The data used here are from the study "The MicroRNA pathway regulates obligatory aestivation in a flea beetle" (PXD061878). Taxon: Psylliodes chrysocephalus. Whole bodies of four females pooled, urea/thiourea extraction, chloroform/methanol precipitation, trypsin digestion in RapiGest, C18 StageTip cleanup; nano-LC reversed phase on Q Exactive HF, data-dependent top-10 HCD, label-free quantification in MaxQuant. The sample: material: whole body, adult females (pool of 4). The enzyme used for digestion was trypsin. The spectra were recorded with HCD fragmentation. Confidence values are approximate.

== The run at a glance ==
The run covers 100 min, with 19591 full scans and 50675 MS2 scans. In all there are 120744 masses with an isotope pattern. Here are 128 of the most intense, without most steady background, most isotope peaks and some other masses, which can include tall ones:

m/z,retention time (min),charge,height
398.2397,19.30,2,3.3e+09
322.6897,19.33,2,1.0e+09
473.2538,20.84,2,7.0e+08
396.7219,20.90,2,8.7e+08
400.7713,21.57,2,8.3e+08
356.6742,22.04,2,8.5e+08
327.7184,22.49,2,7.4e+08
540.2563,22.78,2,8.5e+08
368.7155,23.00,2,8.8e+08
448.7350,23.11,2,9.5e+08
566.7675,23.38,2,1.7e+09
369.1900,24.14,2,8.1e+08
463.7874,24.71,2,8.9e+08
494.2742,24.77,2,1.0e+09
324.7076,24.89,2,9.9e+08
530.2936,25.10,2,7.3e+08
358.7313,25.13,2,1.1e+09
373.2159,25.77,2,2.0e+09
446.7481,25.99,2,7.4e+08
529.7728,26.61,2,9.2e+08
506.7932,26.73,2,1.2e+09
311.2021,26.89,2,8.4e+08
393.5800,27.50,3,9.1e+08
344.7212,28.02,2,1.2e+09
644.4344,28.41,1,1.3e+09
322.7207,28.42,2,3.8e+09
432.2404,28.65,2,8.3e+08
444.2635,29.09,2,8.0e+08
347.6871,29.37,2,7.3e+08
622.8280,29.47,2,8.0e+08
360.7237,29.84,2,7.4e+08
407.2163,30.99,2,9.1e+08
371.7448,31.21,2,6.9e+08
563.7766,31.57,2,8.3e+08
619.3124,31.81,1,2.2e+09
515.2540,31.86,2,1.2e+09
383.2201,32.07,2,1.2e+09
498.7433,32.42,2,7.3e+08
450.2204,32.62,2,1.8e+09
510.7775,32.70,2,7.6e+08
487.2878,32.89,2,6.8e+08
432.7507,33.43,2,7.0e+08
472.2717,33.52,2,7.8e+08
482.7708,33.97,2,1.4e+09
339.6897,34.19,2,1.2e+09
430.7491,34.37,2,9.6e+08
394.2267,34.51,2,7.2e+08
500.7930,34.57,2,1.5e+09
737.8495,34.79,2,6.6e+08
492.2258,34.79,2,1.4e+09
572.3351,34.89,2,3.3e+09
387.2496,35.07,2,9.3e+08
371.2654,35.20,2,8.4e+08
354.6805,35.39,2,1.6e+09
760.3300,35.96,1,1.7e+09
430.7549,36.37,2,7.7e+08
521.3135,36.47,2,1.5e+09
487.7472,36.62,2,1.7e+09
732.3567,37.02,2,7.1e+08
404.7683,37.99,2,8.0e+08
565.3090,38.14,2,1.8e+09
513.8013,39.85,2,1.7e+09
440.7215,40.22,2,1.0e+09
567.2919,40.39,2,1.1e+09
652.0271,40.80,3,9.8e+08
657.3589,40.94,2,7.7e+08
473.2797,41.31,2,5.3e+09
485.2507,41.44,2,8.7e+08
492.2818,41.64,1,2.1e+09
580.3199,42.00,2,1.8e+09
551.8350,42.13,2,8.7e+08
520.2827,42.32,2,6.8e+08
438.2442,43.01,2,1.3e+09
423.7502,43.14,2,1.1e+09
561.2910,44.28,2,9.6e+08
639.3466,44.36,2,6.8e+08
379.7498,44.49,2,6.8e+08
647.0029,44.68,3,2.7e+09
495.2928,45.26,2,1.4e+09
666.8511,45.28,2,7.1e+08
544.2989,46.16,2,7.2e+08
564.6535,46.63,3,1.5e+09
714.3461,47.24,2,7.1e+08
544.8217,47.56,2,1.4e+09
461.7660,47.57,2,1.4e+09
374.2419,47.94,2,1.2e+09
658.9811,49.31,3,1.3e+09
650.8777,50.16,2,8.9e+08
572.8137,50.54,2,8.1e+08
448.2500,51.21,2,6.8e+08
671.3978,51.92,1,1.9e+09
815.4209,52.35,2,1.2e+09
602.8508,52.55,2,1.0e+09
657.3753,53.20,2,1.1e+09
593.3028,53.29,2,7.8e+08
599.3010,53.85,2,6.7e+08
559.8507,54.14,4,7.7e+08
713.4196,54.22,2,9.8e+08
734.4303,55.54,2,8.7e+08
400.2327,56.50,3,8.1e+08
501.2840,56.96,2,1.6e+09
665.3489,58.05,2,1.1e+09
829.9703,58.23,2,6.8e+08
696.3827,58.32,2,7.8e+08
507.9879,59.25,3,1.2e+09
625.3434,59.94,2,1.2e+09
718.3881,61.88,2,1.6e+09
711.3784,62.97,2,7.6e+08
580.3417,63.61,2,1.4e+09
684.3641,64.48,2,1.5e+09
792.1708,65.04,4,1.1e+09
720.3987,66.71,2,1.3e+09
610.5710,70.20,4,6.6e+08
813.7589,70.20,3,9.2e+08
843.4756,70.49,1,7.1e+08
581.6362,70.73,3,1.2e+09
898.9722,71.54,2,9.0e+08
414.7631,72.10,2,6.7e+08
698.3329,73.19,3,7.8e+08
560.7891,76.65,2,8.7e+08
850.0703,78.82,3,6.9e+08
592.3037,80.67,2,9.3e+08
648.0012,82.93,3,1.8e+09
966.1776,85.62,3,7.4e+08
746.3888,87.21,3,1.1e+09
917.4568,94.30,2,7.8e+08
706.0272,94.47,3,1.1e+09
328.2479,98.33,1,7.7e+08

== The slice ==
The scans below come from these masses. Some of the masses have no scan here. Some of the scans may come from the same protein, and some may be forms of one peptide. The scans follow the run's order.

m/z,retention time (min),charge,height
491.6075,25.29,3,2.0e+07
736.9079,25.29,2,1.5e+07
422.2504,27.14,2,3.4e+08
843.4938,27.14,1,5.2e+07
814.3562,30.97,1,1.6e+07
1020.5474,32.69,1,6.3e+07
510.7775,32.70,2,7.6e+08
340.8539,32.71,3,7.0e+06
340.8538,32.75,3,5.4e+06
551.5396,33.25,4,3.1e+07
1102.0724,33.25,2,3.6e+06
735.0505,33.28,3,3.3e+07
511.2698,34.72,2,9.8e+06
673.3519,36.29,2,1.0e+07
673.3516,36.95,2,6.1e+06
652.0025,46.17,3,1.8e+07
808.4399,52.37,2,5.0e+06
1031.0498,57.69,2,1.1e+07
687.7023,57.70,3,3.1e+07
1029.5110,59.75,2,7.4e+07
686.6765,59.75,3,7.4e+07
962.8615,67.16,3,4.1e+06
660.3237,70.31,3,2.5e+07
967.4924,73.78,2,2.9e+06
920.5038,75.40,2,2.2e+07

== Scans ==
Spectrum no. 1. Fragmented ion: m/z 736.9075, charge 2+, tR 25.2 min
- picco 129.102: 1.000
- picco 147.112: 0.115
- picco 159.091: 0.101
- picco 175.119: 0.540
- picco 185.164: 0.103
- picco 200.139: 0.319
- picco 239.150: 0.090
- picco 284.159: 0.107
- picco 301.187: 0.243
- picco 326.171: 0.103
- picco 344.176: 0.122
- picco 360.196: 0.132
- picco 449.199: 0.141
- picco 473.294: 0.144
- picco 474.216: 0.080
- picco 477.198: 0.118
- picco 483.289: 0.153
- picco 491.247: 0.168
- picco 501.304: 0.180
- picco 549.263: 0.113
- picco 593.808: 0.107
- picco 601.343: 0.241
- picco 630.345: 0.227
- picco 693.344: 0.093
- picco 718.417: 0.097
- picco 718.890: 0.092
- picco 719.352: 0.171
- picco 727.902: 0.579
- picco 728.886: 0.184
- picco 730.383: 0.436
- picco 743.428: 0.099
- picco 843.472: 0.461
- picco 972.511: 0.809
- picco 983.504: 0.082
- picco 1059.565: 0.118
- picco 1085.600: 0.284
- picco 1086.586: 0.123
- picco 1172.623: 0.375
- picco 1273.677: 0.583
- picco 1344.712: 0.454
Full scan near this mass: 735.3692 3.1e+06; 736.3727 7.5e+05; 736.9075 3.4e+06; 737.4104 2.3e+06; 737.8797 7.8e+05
Fragment annotation:
175.119	y1+
360.196	y3+
601.343	y5+
730.383	y6+
843.472	y7+
972.511	y8+
1085.600	y9+
1172.623	y10+
1273.677	y11+
1344.712	y12+
200.139	b2+
301.187	b3+
501.304	b5+
630.345	b6+
743.428	b7+
284.159	b3-NH3+
483.289	b5-H2O+
983.504	b9-NH3+
727.902	prec-H2O++
Best candidate: KATSIEIEQLNAR
Reliability: 99%

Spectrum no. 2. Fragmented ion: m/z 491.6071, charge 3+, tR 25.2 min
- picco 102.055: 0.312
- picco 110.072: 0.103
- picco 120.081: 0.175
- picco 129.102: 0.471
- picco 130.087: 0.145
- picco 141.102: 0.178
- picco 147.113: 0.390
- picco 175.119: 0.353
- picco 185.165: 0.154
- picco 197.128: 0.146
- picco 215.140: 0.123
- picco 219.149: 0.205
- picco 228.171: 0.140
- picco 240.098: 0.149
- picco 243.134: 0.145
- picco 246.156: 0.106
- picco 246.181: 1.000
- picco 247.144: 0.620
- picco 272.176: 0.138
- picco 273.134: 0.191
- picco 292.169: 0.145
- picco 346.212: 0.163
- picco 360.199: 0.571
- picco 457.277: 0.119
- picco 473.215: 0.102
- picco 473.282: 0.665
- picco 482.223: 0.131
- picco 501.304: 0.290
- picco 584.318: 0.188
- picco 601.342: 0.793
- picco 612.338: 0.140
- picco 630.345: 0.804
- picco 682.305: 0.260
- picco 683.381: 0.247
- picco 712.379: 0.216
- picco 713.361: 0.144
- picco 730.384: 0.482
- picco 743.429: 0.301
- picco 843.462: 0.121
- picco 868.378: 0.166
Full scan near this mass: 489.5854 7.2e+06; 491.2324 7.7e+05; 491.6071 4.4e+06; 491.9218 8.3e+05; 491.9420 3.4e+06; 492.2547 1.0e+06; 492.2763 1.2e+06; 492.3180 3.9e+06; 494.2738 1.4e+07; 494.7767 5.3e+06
The same neutral mass as scan 1, in a different charge state and at about the same time. The peaks in common include scan 1's b5+, b6+, b7+, y1+, y3+, y5+, y6+ and y7+.
Fragment annotation:
175.119	y1+
246.156	y2+
360.199	y3+
473.282	y4+
601.342	y5+
730.384	y6+
843.462	y7+
501.304	b5+
630.345	b6+
743.429	b7+
584.318	y5-NH3+
712.379	y6-H2O+
713.361	y6-NH3+
612.338	b6-H2O+
215.140	int(IE-CO)
243.134	int(IE)
102.055	imm. E
Best candidate: KATSIEIEQLNAR
Reliability: 99%

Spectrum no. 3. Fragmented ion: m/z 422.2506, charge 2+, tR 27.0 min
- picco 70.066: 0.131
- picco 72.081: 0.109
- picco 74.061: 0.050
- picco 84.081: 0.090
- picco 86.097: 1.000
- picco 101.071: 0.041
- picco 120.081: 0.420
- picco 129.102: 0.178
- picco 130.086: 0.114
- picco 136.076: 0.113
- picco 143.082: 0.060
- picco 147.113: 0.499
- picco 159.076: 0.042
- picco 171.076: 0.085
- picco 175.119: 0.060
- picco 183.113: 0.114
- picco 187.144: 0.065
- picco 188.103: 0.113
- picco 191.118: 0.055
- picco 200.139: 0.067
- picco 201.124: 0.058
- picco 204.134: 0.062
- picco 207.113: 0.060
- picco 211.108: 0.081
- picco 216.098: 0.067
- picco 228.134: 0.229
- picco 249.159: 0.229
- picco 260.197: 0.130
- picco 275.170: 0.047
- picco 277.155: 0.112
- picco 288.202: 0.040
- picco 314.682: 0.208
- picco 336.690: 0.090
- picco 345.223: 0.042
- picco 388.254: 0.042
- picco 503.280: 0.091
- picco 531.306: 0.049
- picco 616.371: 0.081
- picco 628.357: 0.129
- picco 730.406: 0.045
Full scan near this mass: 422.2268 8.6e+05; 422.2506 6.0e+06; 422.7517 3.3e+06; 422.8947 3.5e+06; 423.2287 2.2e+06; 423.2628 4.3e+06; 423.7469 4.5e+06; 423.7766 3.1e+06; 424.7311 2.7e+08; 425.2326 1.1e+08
Fragment annotation:
147.113	y1+
275.170	y2+
388.254	y3+
503.280	y4+
616.371	y5+
730.406	y6+
228.134	b2+
129.102	y1-H2O+
130.086	y1-NH3+
211.108	b2-NH3+
200.139	a2+
84.081	imm. K-NH3
86.097	imm. L/I
101.071	imm. Q
Best candidate: LNIDLQK
Reliability: 95%

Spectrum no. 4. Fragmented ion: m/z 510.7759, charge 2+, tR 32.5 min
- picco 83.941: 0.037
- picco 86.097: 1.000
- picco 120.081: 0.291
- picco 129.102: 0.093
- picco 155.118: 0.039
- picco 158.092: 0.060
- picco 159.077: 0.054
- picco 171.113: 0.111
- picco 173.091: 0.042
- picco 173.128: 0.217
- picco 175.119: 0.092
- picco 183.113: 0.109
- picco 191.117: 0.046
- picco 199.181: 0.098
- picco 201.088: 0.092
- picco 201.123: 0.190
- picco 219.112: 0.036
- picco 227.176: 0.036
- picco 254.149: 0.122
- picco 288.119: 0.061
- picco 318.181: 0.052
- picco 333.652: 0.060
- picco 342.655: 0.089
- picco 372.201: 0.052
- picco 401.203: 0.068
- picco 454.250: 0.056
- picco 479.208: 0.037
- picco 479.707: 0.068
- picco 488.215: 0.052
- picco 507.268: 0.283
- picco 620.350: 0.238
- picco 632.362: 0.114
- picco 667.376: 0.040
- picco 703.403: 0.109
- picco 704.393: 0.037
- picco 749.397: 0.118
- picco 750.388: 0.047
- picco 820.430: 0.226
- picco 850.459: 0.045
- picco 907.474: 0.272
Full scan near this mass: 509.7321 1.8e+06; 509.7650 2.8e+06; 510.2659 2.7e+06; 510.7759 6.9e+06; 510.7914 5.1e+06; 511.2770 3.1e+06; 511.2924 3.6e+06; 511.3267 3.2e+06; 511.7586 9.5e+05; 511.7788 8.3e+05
Fragment annotation:
175.119	y1+
507.268	y4+
620.350	y5+
749.397	y6+
820.430	y7+
201.123	b2+
401.203	b4+
158.092	y1-NH3+
183.113	b2-H2O+
254.149	b3-H2O+
173.128	a2+
159.077	int(SA)
171.113	int(LG)
173.091	int(AE-CO)
201.088	int(AE)
288.119	int(SAE)
86.097	imm. L/I
120.081	imm. F
Best candidate: LSAELGQFR
Reliability: 99%

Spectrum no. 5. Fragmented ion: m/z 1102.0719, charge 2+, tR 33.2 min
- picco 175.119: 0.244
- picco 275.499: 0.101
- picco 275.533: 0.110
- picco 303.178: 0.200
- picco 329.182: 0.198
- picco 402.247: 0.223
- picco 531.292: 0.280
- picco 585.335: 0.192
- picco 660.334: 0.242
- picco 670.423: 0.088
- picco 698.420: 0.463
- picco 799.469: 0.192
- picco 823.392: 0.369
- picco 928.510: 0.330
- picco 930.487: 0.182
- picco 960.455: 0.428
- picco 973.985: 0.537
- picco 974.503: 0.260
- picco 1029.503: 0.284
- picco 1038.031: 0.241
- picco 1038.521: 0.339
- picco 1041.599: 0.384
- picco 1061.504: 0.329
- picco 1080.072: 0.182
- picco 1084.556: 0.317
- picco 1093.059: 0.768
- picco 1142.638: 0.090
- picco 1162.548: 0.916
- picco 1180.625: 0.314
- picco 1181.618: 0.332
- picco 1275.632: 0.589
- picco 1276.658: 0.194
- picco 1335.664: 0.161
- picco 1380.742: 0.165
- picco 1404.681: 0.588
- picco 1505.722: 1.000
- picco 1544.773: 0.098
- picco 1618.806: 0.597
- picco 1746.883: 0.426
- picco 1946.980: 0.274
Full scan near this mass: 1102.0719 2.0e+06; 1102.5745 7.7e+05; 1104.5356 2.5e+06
Fragment annotation:
175.119	y1+
303.178	y2+
402.247	y3+
531.292	y4+
660.334	y5+
823.392	y6+
960.455	y7+
1061.504	y8+
1162.548	y9+
1275.632	y10+
1404.681	y11+
1505.722	y12+
1618.806	y13+
1746.883	y14+
930.487	y15++
1946.980	y16+
973.985	y16++
1038.031	y17++
585.335	b5+
698.420	b6+
799.469	b7+
928.510	b8+
1041.599	b9+
1142.638	b10+
1380.742	b12+
1029.503	y17-NH3++
670.423	a6+
1093.059	prec-H2O++
329.182	int(QSL)
Best candidate: KQSLQLTEITTHYEEVQR
Reliability: 99%

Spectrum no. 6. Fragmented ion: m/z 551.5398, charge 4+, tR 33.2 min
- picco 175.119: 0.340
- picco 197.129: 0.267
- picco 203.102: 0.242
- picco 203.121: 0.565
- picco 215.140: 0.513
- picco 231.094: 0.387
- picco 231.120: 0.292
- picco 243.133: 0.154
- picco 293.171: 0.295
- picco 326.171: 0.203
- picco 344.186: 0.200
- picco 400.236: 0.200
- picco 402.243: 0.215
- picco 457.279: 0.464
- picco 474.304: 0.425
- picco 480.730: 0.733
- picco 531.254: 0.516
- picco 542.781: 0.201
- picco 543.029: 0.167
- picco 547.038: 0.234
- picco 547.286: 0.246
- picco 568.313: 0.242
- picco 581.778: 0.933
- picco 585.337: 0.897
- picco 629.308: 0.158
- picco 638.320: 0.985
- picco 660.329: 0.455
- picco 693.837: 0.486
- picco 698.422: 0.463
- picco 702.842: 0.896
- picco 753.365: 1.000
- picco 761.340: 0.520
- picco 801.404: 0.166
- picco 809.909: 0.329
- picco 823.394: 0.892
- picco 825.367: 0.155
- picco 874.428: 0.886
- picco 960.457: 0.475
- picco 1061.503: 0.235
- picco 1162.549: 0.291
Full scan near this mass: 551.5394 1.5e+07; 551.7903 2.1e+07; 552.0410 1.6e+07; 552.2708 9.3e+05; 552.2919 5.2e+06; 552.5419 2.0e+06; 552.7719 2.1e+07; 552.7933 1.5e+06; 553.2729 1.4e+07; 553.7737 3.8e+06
Same neutral mass as scan 5, at another charge and at about the same time. Recurring here: scan 5's b6+, y1+, y3+, y5+, y6+, y7+, y8+ and y9+.
Fragment annotation:
175.119	y1+
402.243	y3+
660.329	y5+
823.394	y6+
960.457	y7+
480.730	y7++
1061.503	y8+
531.254	y8++
1162.549	y9+
581.778	y9++
638.320	y10++
702.842	y11++
753.365	y12++
809.909	y13++
457.279	b4+
585.337	b5+
293.171	b5++
698.422	b6+
400.236	b7++
629.308	y10-H2O++
693.837	y11-H2O++
801.404	y13-NH3++
568.313	b5-NH3+
547.038	prec-H2O++++
547.286	prec-NH3++++
197.129	int(LT-H2O)
203.102	int(TT)
215.140	int(LT)
243.133	int(EI)
Best candidate: KQSLQLTEITTHYEEVQR
Reliability: 99%

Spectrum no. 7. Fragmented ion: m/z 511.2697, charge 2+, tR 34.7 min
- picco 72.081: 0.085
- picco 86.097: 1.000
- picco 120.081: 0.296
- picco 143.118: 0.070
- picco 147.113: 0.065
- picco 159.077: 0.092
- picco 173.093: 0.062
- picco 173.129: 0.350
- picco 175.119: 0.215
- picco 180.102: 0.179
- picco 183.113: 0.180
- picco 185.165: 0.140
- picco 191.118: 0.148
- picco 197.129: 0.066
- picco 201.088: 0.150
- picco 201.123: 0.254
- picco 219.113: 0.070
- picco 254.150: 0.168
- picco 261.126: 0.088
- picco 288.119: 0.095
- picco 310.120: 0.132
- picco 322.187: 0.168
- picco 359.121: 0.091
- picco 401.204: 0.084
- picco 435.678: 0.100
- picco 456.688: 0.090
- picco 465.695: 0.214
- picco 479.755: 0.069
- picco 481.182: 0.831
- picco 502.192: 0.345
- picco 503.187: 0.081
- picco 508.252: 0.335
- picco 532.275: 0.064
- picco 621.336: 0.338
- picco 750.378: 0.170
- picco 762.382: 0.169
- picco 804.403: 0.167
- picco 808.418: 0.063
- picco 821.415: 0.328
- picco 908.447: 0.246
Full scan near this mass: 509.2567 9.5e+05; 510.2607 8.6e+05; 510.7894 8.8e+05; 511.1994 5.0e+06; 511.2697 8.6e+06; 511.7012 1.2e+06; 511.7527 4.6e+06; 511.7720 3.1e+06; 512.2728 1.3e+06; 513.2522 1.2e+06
Relative to scan 4, the neutral mass is about 0.99 Da heavier. Recurring here: that scan's b2+, b4+ and y1+. Moved by the same mass: that scan's y4+ to 508.252, y5+ to 621.336, y6+ to 750.378, y7+ to 821.415.
Fragment annotation:
175.119	y1+
322.187	y2+
508.252	y4+
621.336	y5+
750.378	y6+
821.415	y7+
908.447	y8+
201.123	b2+
401.204	b4+
183.113	b2-H2O+
254.150	b3-H2O+
173.129	a2+
159.077	int(SA)
173.093	int(AE-CO)
201.088	int(AE)
288.119	int(SAE)
86.097	imm. L/I
120.081	imm. F
Best candidate: LSAELGQ(+0.98)FR
Reliability: 98%

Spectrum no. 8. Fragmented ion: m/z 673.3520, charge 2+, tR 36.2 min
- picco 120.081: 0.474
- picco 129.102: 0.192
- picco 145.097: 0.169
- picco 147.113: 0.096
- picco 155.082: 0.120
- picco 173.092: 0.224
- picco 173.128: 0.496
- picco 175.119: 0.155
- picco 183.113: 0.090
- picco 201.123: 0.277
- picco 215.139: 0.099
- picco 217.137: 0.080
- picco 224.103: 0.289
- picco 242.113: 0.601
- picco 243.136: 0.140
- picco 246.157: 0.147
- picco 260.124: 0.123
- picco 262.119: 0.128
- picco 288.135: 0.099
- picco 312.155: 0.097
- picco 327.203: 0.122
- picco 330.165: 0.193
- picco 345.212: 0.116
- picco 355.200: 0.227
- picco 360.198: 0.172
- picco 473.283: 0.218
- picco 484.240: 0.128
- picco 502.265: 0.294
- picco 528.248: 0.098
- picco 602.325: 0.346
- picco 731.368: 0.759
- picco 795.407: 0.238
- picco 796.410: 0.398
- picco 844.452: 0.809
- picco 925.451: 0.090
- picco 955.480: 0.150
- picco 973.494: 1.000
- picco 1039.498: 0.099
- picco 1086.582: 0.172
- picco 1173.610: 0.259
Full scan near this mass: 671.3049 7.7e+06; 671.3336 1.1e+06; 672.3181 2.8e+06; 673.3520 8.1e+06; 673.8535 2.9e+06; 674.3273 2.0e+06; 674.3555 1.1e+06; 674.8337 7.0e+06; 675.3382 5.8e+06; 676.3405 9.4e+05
Relative to scan 2, this peptide measures about 127.11 Da lighter. Recurring here: that scan's y1+, y2+, y3+ and y4+.
Fragment annotation:
175.119	y1+
246.157	y2+
360.198	y3+
473.283	y4+
602.325	y5+
731.368	y6+
844.452	y7+
973.494	y8+
1086.582	y9+
1173.610	y10+
173.092	b2+
260.124	b3+
955.480	y8-H2O+
155.082	b2-H2O+
242.113	b3-H2O+
355.200	b4-H2O+
484.240	b5-H2O+
145.097	a2+
173.128	int(SI-CO)
183.113	int(SI-H2O)
201.123	int(SI)
215.139	int(IE-CO)
243.136	int(IE)
312.155	int(SIE-H2O)
330.165	int(SIE)
Best candidate: ATSIEIEQ(+0.98)LNAR
Reliability: 99%

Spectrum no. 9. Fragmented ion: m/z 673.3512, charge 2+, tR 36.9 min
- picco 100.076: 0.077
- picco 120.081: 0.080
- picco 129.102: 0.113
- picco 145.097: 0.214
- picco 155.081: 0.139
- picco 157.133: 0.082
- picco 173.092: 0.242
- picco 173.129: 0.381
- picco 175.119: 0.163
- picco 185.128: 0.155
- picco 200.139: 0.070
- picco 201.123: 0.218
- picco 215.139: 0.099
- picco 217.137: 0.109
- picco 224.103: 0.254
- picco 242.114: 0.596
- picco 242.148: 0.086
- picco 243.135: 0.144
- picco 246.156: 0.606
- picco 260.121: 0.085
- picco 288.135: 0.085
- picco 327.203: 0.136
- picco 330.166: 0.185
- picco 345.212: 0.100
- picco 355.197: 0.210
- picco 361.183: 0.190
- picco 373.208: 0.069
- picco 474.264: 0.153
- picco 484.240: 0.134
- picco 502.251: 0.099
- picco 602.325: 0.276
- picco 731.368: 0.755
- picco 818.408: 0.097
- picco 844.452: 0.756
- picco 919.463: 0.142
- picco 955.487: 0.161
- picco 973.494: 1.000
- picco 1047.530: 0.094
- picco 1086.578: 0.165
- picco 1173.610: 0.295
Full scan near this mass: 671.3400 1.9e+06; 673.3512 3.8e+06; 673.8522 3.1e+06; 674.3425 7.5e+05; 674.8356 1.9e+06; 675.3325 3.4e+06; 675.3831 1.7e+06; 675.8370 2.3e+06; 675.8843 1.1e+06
The same precursor as scan 8. A modification may sit on another residue here, which would move the fragments between the two sites. The peaks in common include that scan's y1+, y2+, y5+, y6+, y7+, y8+, y9+ and y10+.
Fragment annotation:
175.119	y1+
246.156	y2+
361.183	y3+
474.264	y4+
602.325	y5+
731.368	y6+
844.452	y7+
973.494	y8+
1086.578	y9+
1173.610	y10+
173.092	b2+
260.121	b3+
373.208	b4+
502.251	b5+
955.487	y8-H2O+
155.081	b2-H2O+
242.114	b3-H2O+
355.197	b4-H2O+
484.240	b5-H2O+
145.097	a2+
345.212	a4+
173.129	int(SI-CO)
201.123	int(SI)
215.139	int(IE-CO)
242.148	int(QL)
243.135	int(IE)
330.166	int(SIE)
Best candidate: ATSIEIEQLN(+0.98)AR
Reliability: 99%

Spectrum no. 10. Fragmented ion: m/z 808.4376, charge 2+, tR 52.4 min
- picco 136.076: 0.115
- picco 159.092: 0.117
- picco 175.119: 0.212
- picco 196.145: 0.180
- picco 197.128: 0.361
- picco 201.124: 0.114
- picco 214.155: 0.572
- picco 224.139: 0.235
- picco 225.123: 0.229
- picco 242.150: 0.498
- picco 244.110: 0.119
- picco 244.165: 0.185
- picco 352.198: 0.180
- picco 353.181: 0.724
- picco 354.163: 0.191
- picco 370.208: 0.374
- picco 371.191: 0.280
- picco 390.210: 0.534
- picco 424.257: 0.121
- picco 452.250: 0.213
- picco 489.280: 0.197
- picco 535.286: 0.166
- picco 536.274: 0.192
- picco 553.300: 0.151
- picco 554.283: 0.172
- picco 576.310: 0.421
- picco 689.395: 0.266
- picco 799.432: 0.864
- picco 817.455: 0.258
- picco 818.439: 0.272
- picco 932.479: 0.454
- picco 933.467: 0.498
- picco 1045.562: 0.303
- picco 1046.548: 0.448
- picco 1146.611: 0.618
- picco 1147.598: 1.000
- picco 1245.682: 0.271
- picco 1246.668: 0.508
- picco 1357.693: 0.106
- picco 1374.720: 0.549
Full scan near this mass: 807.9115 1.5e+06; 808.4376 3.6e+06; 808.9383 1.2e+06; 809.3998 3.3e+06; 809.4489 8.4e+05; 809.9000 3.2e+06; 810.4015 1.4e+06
Fragment annotation:
175.119	y1+
390.210	y3+
489.280	y4+
576.310	y5+
689.395	y6+
818.439	y7+
933.467	y8+
1046.548	y9+
1147.598	y10+
1246.668	y11+
1374.720	y12+
242.150	b2+
370.208	b3+
1357.693	y12-NH3+
224.139	b2-H2O+
225.123	b2-NH3+
352.198	b3-H2O+
353.181	b3-NH3+
452.250	b4-NH3+
553.300	b5-NH3+
214.155	a2+
799.432	prec-H2O++
201.124	int(VT)
Best candidate: QLQVTLDQ(+0.98)LSVSQR
Reliability: 50%
Also possible: QLQ(+0.98)VTLDQLSVSQR - 30%
The site of the modification is ambiguous.

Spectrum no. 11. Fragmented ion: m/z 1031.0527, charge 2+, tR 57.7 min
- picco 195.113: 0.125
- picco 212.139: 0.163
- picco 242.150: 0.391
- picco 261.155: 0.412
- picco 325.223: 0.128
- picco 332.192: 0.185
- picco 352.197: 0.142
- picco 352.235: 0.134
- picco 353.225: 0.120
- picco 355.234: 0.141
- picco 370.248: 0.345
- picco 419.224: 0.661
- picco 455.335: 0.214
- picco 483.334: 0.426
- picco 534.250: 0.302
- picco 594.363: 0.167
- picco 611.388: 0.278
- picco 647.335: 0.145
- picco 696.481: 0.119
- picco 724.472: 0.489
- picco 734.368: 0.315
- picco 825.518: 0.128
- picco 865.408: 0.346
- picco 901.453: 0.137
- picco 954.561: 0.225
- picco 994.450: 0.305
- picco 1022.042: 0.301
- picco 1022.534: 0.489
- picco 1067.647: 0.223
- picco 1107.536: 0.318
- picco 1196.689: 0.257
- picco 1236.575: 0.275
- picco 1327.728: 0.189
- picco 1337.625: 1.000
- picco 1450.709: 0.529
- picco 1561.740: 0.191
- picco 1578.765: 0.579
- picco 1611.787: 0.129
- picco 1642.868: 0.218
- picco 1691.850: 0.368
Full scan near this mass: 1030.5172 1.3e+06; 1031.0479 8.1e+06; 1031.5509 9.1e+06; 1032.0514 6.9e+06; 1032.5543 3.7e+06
Fragment annotation:
261.155	y2+
332.192	y3+
419.224	y4+
534.250	y5+
647.335	y6+
734.368	y7+
865.408	y8+
994.450	y9+
1107.536	y10+
1236.575	y11+
1337.625	y12+
1450.709	y13+
1578.765	y14+
1691.850	y15+
370.248	b3+
483.334	b4+
611.388	b5+
724.472	b6+
825.518	b7+
954.561	b8+
1067.647	b9+
1196.689	b10+
1327.728	b11+
1642.868	b14+
1561.740	y14-NH3+
901.453	y16-H2O++
352.235	b3-H2O+
594.363	b5-NH3+
455.335	a4+
696.481	a6+
1022.042	prec-H2O++
1022.534	prec-NH3++
242.150	int(LQ)
355.234	int(LQI)
Best candidate: KLQIQITELEMSLDSANK
Reliability: 99%

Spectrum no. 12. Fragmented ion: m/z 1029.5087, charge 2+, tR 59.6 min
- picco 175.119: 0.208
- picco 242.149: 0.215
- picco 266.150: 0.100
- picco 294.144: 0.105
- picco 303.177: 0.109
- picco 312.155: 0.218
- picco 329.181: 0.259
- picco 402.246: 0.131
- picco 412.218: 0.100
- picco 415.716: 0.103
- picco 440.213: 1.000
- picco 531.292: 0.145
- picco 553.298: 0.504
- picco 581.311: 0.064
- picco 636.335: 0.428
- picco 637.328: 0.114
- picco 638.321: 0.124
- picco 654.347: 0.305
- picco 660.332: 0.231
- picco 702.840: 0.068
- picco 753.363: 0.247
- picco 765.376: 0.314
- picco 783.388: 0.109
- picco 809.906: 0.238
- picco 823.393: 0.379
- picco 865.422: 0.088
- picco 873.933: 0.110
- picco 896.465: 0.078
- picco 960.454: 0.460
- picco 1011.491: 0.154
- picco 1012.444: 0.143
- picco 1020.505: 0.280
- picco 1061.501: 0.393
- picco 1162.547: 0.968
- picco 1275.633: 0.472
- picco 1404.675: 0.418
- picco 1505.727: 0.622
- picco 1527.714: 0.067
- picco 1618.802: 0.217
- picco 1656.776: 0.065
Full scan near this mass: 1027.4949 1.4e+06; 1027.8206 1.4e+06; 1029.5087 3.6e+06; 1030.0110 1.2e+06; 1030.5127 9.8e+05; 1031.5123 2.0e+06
Against scan 5, the neutral mass is about 145.13 Da lighter. Shared peaks include that scan's y6+, y7+, y8+, y9+, y10+, y11+, y12+ and y13+. Moved by the same mass: that scan's b5+ to 440.213 (b4+ here), b6+ to 553.298 (b5+ here), b7+ to 654.347 (b6+ here), b8+ to 783.388 (b7+ here), b9+ to 896.465 (b8+ here).
Fragment annotation:
175.119	y1+
303.177	y2+
402.246	y3+
531.292	y4+
660.332	y5+
823.393	y6+
960.454	y7+
1061.501	y8+
1162.547	y9+
1275.633	y10+
638.321	y10++
1404.675	y11+
702.840	y11++
1505.727	y12+
753.363	y12++
1618.802	y13+
809.906	y13++
873.933	y14++
312.155	b3+
440.213	b4+
553.298	b5+
654.347	b6+
783.388	b7+
896.465	b8+
1656.776	b14+
865.422	y14-NH3++
294.144	b3-H2O+
636.335	b6-H2O+
765.376	b7-H2O+
412.218	a4+
1020.505	prec-H2O++
242.149	int(LQ)
329.181	int(SLQ)
Best candidate: (-17.03)-QSLQLTEITTHYEEVQR
Reliability: 99%

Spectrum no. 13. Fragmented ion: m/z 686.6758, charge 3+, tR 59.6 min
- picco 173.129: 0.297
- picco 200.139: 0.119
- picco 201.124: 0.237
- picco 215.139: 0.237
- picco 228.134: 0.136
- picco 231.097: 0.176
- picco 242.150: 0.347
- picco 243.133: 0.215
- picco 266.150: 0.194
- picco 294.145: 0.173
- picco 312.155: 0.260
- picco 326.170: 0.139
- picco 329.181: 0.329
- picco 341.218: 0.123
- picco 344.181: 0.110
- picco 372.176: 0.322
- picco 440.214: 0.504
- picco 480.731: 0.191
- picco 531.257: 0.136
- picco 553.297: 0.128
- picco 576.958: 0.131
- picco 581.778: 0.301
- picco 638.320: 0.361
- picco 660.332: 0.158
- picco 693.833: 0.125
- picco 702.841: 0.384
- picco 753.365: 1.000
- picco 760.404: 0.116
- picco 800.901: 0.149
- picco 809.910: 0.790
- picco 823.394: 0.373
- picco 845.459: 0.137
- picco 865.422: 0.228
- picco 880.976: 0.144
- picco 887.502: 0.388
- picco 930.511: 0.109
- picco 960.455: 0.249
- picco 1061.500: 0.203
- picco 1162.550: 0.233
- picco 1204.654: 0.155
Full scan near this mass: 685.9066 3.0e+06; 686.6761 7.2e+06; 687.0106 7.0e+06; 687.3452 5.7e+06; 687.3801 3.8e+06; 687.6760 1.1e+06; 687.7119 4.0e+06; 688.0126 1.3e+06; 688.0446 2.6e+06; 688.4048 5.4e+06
Same neutral mass as scan 12, in a different charge state and at about the same time. Recurring here: that scan's y6+, y7+, y8+, y9+, y10++, y11++, y12++ and y13++.
Fragment annotation:
266.150	y4++
660.332	y5+
823.394	y6+
960.455	y7+
480.731	y7++
1061.500	y8+
531.257	y8++
1162.550	y9+
581.778	y9++
638.320	y10++
702.841	y11++
753.365	y12++
809.910	y13++
312.155	b3+
440.214	b4+
553.297	b5+
693.833	y11-H2O++
800.901	y13-H2O++
865.422	y14-NH3++
294.145	b3-H2O+
173.129	int(SL-CO)
200.139	int(VQ-CO)
201.124	int(SL)
215.139	int(LT)
228.134	int(VQ)
231.097	int(TE)
242.150	int(LQ)
243.133	int(EI)
326.170	int(LTE-H2O)
329.181	int(SLQ)
344.181	int(LTE)
Best candidate: (-17.03)-QSLQLTEITTHYEEVQR
Reliability: 99%

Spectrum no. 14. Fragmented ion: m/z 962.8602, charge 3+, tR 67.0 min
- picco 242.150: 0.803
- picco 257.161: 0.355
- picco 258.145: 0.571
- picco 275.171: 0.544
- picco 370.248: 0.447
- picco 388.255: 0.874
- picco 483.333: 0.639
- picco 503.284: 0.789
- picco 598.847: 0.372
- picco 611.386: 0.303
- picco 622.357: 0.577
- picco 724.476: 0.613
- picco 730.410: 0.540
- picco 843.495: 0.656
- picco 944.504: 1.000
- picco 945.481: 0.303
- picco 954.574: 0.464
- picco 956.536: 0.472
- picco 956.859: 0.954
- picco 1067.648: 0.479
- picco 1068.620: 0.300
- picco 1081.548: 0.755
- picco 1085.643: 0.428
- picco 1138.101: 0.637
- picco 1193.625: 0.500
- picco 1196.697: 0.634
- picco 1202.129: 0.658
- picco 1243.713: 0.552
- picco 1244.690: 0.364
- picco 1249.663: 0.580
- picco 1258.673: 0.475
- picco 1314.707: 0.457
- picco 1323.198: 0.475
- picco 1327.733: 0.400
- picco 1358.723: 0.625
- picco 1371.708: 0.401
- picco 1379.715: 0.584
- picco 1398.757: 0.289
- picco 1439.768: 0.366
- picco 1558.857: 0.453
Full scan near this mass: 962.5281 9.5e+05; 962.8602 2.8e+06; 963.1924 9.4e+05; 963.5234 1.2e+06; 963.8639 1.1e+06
Fragment annotation:
275.171	y2+
388.255	y3+
503.284	y4+
730.410	y6+
843.495	y7+
1085.643	y9+
1243.713	y11+
622.357	y11++
1358.723	y12+
1558.857	y14+
1081.548	y19++
1138.101	y20++
1202.129	y21++
1258.673	y22++
370.248	b3+
483.333	b4+
611.386	b5+
724.476	b6+
954.574	b8+
1067.648	b9+
1196.697	b10+
598.847	b10++
1327.733	b11+
1249.663	b22++
257.161	y2-H2O+
258.145	y2-NH3+
1068.620	y9-NH3+
1193.625	y21-NH3++
956.536	prec-H2O+++
956.859	prec-NH3+++
242.150	int(LQ)
Best candidate: KLQIQITELEMSLDSANKLNIDLQK as its M+1 isotope
Reliability: 99%

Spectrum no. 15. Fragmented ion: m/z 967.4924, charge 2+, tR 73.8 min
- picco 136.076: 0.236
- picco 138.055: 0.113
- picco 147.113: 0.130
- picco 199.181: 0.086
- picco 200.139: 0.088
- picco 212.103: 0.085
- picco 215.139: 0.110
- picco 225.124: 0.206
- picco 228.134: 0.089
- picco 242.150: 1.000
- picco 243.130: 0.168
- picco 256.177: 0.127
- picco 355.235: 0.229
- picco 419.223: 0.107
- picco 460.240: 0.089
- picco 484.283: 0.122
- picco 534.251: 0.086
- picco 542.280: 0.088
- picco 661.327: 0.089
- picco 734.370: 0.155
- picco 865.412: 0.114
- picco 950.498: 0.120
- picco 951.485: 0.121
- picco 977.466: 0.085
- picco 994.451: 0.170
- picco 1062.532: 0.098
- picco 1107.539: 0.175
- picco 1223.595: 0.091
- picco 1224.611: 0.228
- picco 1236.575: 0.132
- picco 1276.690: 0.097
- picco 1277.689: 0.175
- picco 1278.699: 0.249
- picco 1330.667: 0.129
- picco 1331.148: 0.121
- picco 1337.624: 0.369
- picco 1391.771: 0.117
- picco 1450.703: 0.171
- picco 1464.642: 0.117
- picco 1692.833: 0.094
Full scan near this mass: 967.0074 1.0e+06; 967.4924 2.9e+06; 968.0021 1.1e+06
Against scan 11, the neutral mass is about 127.12 Da lighter. Shared peaks include that scan's y5+, y7+, y8+, y9+, y10+, y11+, y12+ and y13+.
Fragment annotation:
147.113	y1+
419.223	y4+
534.251	y5+
734.370	y7+
865.412	y8+
994.451	y9+
1107.539	y10+
1236.575	y11+
1337.624	y12+
1450.703	y13+
1692.833	y15+
242.150	b2+
355.235	b3+
484.283	b4+
225.124	b2-NH3+
215.139	int(IT)
Best candidate: LQIQ(+0.98)ITELEMSLDSANK
Reliability: 99%

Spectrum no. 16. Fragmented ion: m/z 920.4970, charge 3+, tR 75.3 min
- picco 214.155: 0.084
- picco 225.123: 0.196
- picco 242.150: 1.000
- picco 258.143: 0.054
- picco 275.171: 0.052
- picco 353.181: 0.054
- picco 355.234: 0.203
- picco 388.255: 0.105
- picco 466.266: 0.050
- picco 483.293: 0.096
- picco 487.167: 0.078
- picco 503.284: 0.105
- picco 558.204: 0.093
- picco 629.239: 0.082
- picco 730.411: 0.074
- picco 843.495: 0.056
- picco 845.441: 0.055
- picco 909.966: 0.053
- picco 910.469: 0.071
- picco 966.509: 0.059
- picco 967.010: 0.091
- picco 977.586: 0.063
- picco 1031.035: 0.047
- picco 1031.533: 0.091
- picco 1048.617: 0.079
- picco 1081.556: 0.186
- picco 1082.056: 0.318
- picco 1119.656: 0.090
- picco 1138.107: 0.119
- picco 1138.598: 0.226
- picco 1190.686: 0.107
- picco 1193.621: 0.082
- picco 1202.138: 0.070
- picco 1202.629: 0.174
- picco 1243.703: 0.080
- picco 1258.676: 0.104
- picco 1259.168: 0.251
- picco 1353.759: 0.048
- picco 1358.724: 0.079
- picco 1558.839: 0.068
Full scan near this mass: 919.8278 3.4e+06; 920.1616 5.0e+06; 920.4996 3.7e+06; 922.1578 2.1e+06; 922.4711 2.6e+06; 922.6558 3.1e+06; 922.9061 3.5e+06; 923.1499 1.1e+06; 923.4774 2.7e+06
Fragment annotation:
275.171	y2+
388.255	y3+
503.284	y4+
730.411	y6+
843.495	y7+
1243.703	y11+
1358.724	y12+
1558.839	y14+
845.441	y15++
909.966	y16++
966.509	y17++
1031.035	y18++
1081.556	y19++
1138.107	y20++
1258.676	y22++
242.150	b2+
355.234	b3+
483.293	b4+
258.143	y2-NH3+
1193.621	y21-NH3++
225.123	b2-NH3+
466.266	b4-NH3+
214.155	a2+
910.469	y16++ iso1
967.010	y17++ iso1
1031.533	y18++ iso1
1082.056	y19++ iso1
1259.168	y22++ iso1
Best candidate: LQIQITELEMSLDSANKLNIDLQK as its M+2 isotope
Reliability: 99%

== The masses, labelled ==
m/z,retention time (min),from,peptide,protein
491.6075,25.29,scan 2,KATSIEIEQLNAR,Paramyosin (A0A9P0GES1)
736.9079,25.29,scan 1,KATSIEIEQLNAR,Paramyosin (A0A9P0GES1)
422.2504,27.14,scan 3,LNIDLQK,Paramyosin (A0A9P0GES1)
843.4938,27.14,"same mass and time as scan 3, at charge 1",LNIDLQK,Paramyosin (A0A9P0GES1)
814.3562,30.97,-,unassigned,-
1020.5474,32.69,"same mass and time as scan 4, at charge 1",LSAELGQFR,Paramyosin (A0A9P0GES1)
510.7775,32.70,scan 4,LSAELGQFR,Paramyosin (A0A9P0GES1)
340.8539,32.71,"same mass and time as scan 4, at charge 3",LSAELGQFR,Paramyosin (A0A9P0GES1)
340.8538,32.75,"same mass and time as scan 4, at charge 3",LSAELGQFR,Paramyosin (A0A9P0GES1)
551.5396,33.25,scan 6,KQSLQLTEITTHYEEVQR,Paramyosin (A0A9P0GES1)
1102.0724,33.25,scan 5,KQSLQLTEITTHYEEVQR,Paramyosin (A0A9P0GES1)
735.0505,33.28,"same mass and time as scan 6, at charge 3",KQSLQLTEITTHYEEVQR,Paramyosin (A0A9P0GES1)
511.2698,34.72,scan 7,LSAELGQ(+0.98)FR,Paramyosin (A0A9P0GES1)
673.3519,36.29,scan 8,ATSIEIEQ(+0.98)LNAR,Paramyosin (A0A9P0GES1)
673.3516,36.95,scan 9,ATSIEIEQLN(+0.98)AR,Paramyosin (A0A9P0GES1)
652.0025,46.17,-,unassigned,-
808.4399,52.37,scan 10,QLQVTLDQ(+0.98)LSVSQR (only a guess),"Paramyosin (A0A9P0GES1), if the peptide is right"
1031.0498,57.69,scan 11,KLQIQITELEMSLDSANK,Paramyosin (A0A9P0GES1)
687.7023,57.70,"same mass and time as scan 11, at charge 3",KLQIQITELEMSLDSANK,Paramyosin (A0A9P0GES1)
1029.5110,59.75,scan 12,(-17.03)-QSLQLTEITTHYEEVQR,Paramyosin (A0A9P0GES1)
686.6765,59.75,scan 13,(-17.03)-QSLQLTEITTHYEEVQR,Paramyosin (A0A9P0GES1)
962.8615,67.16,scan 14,KLQIQITELEMSLDSANKLNIDLQK as its M+1 isotope,Paramyosin (A0A9P0GES1)
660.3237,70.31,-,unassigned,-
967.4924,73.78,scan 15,LQIQ(+0.98)ITELEMSLDSANK,Paramyosin (A0A9P0GES1)
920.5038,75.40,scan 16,LQIQITELEMSLDSANKLNIDLQK as its M+2 isotope,Paramyosin (A0A9P0GES1)

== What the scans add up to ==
- Scans 1, 2, 3, 4, 5, 6, 7, 8, 9, 11, 12, 13, 14, 15 and 16: 10 peptides of Paramyosin (PSYICH_LOCUS13448, A0A9P0GES1). These scans cover residues 489-497, 516-528, 546-570 and 574-591 of its 878 residues. Scan 10 may belong here too.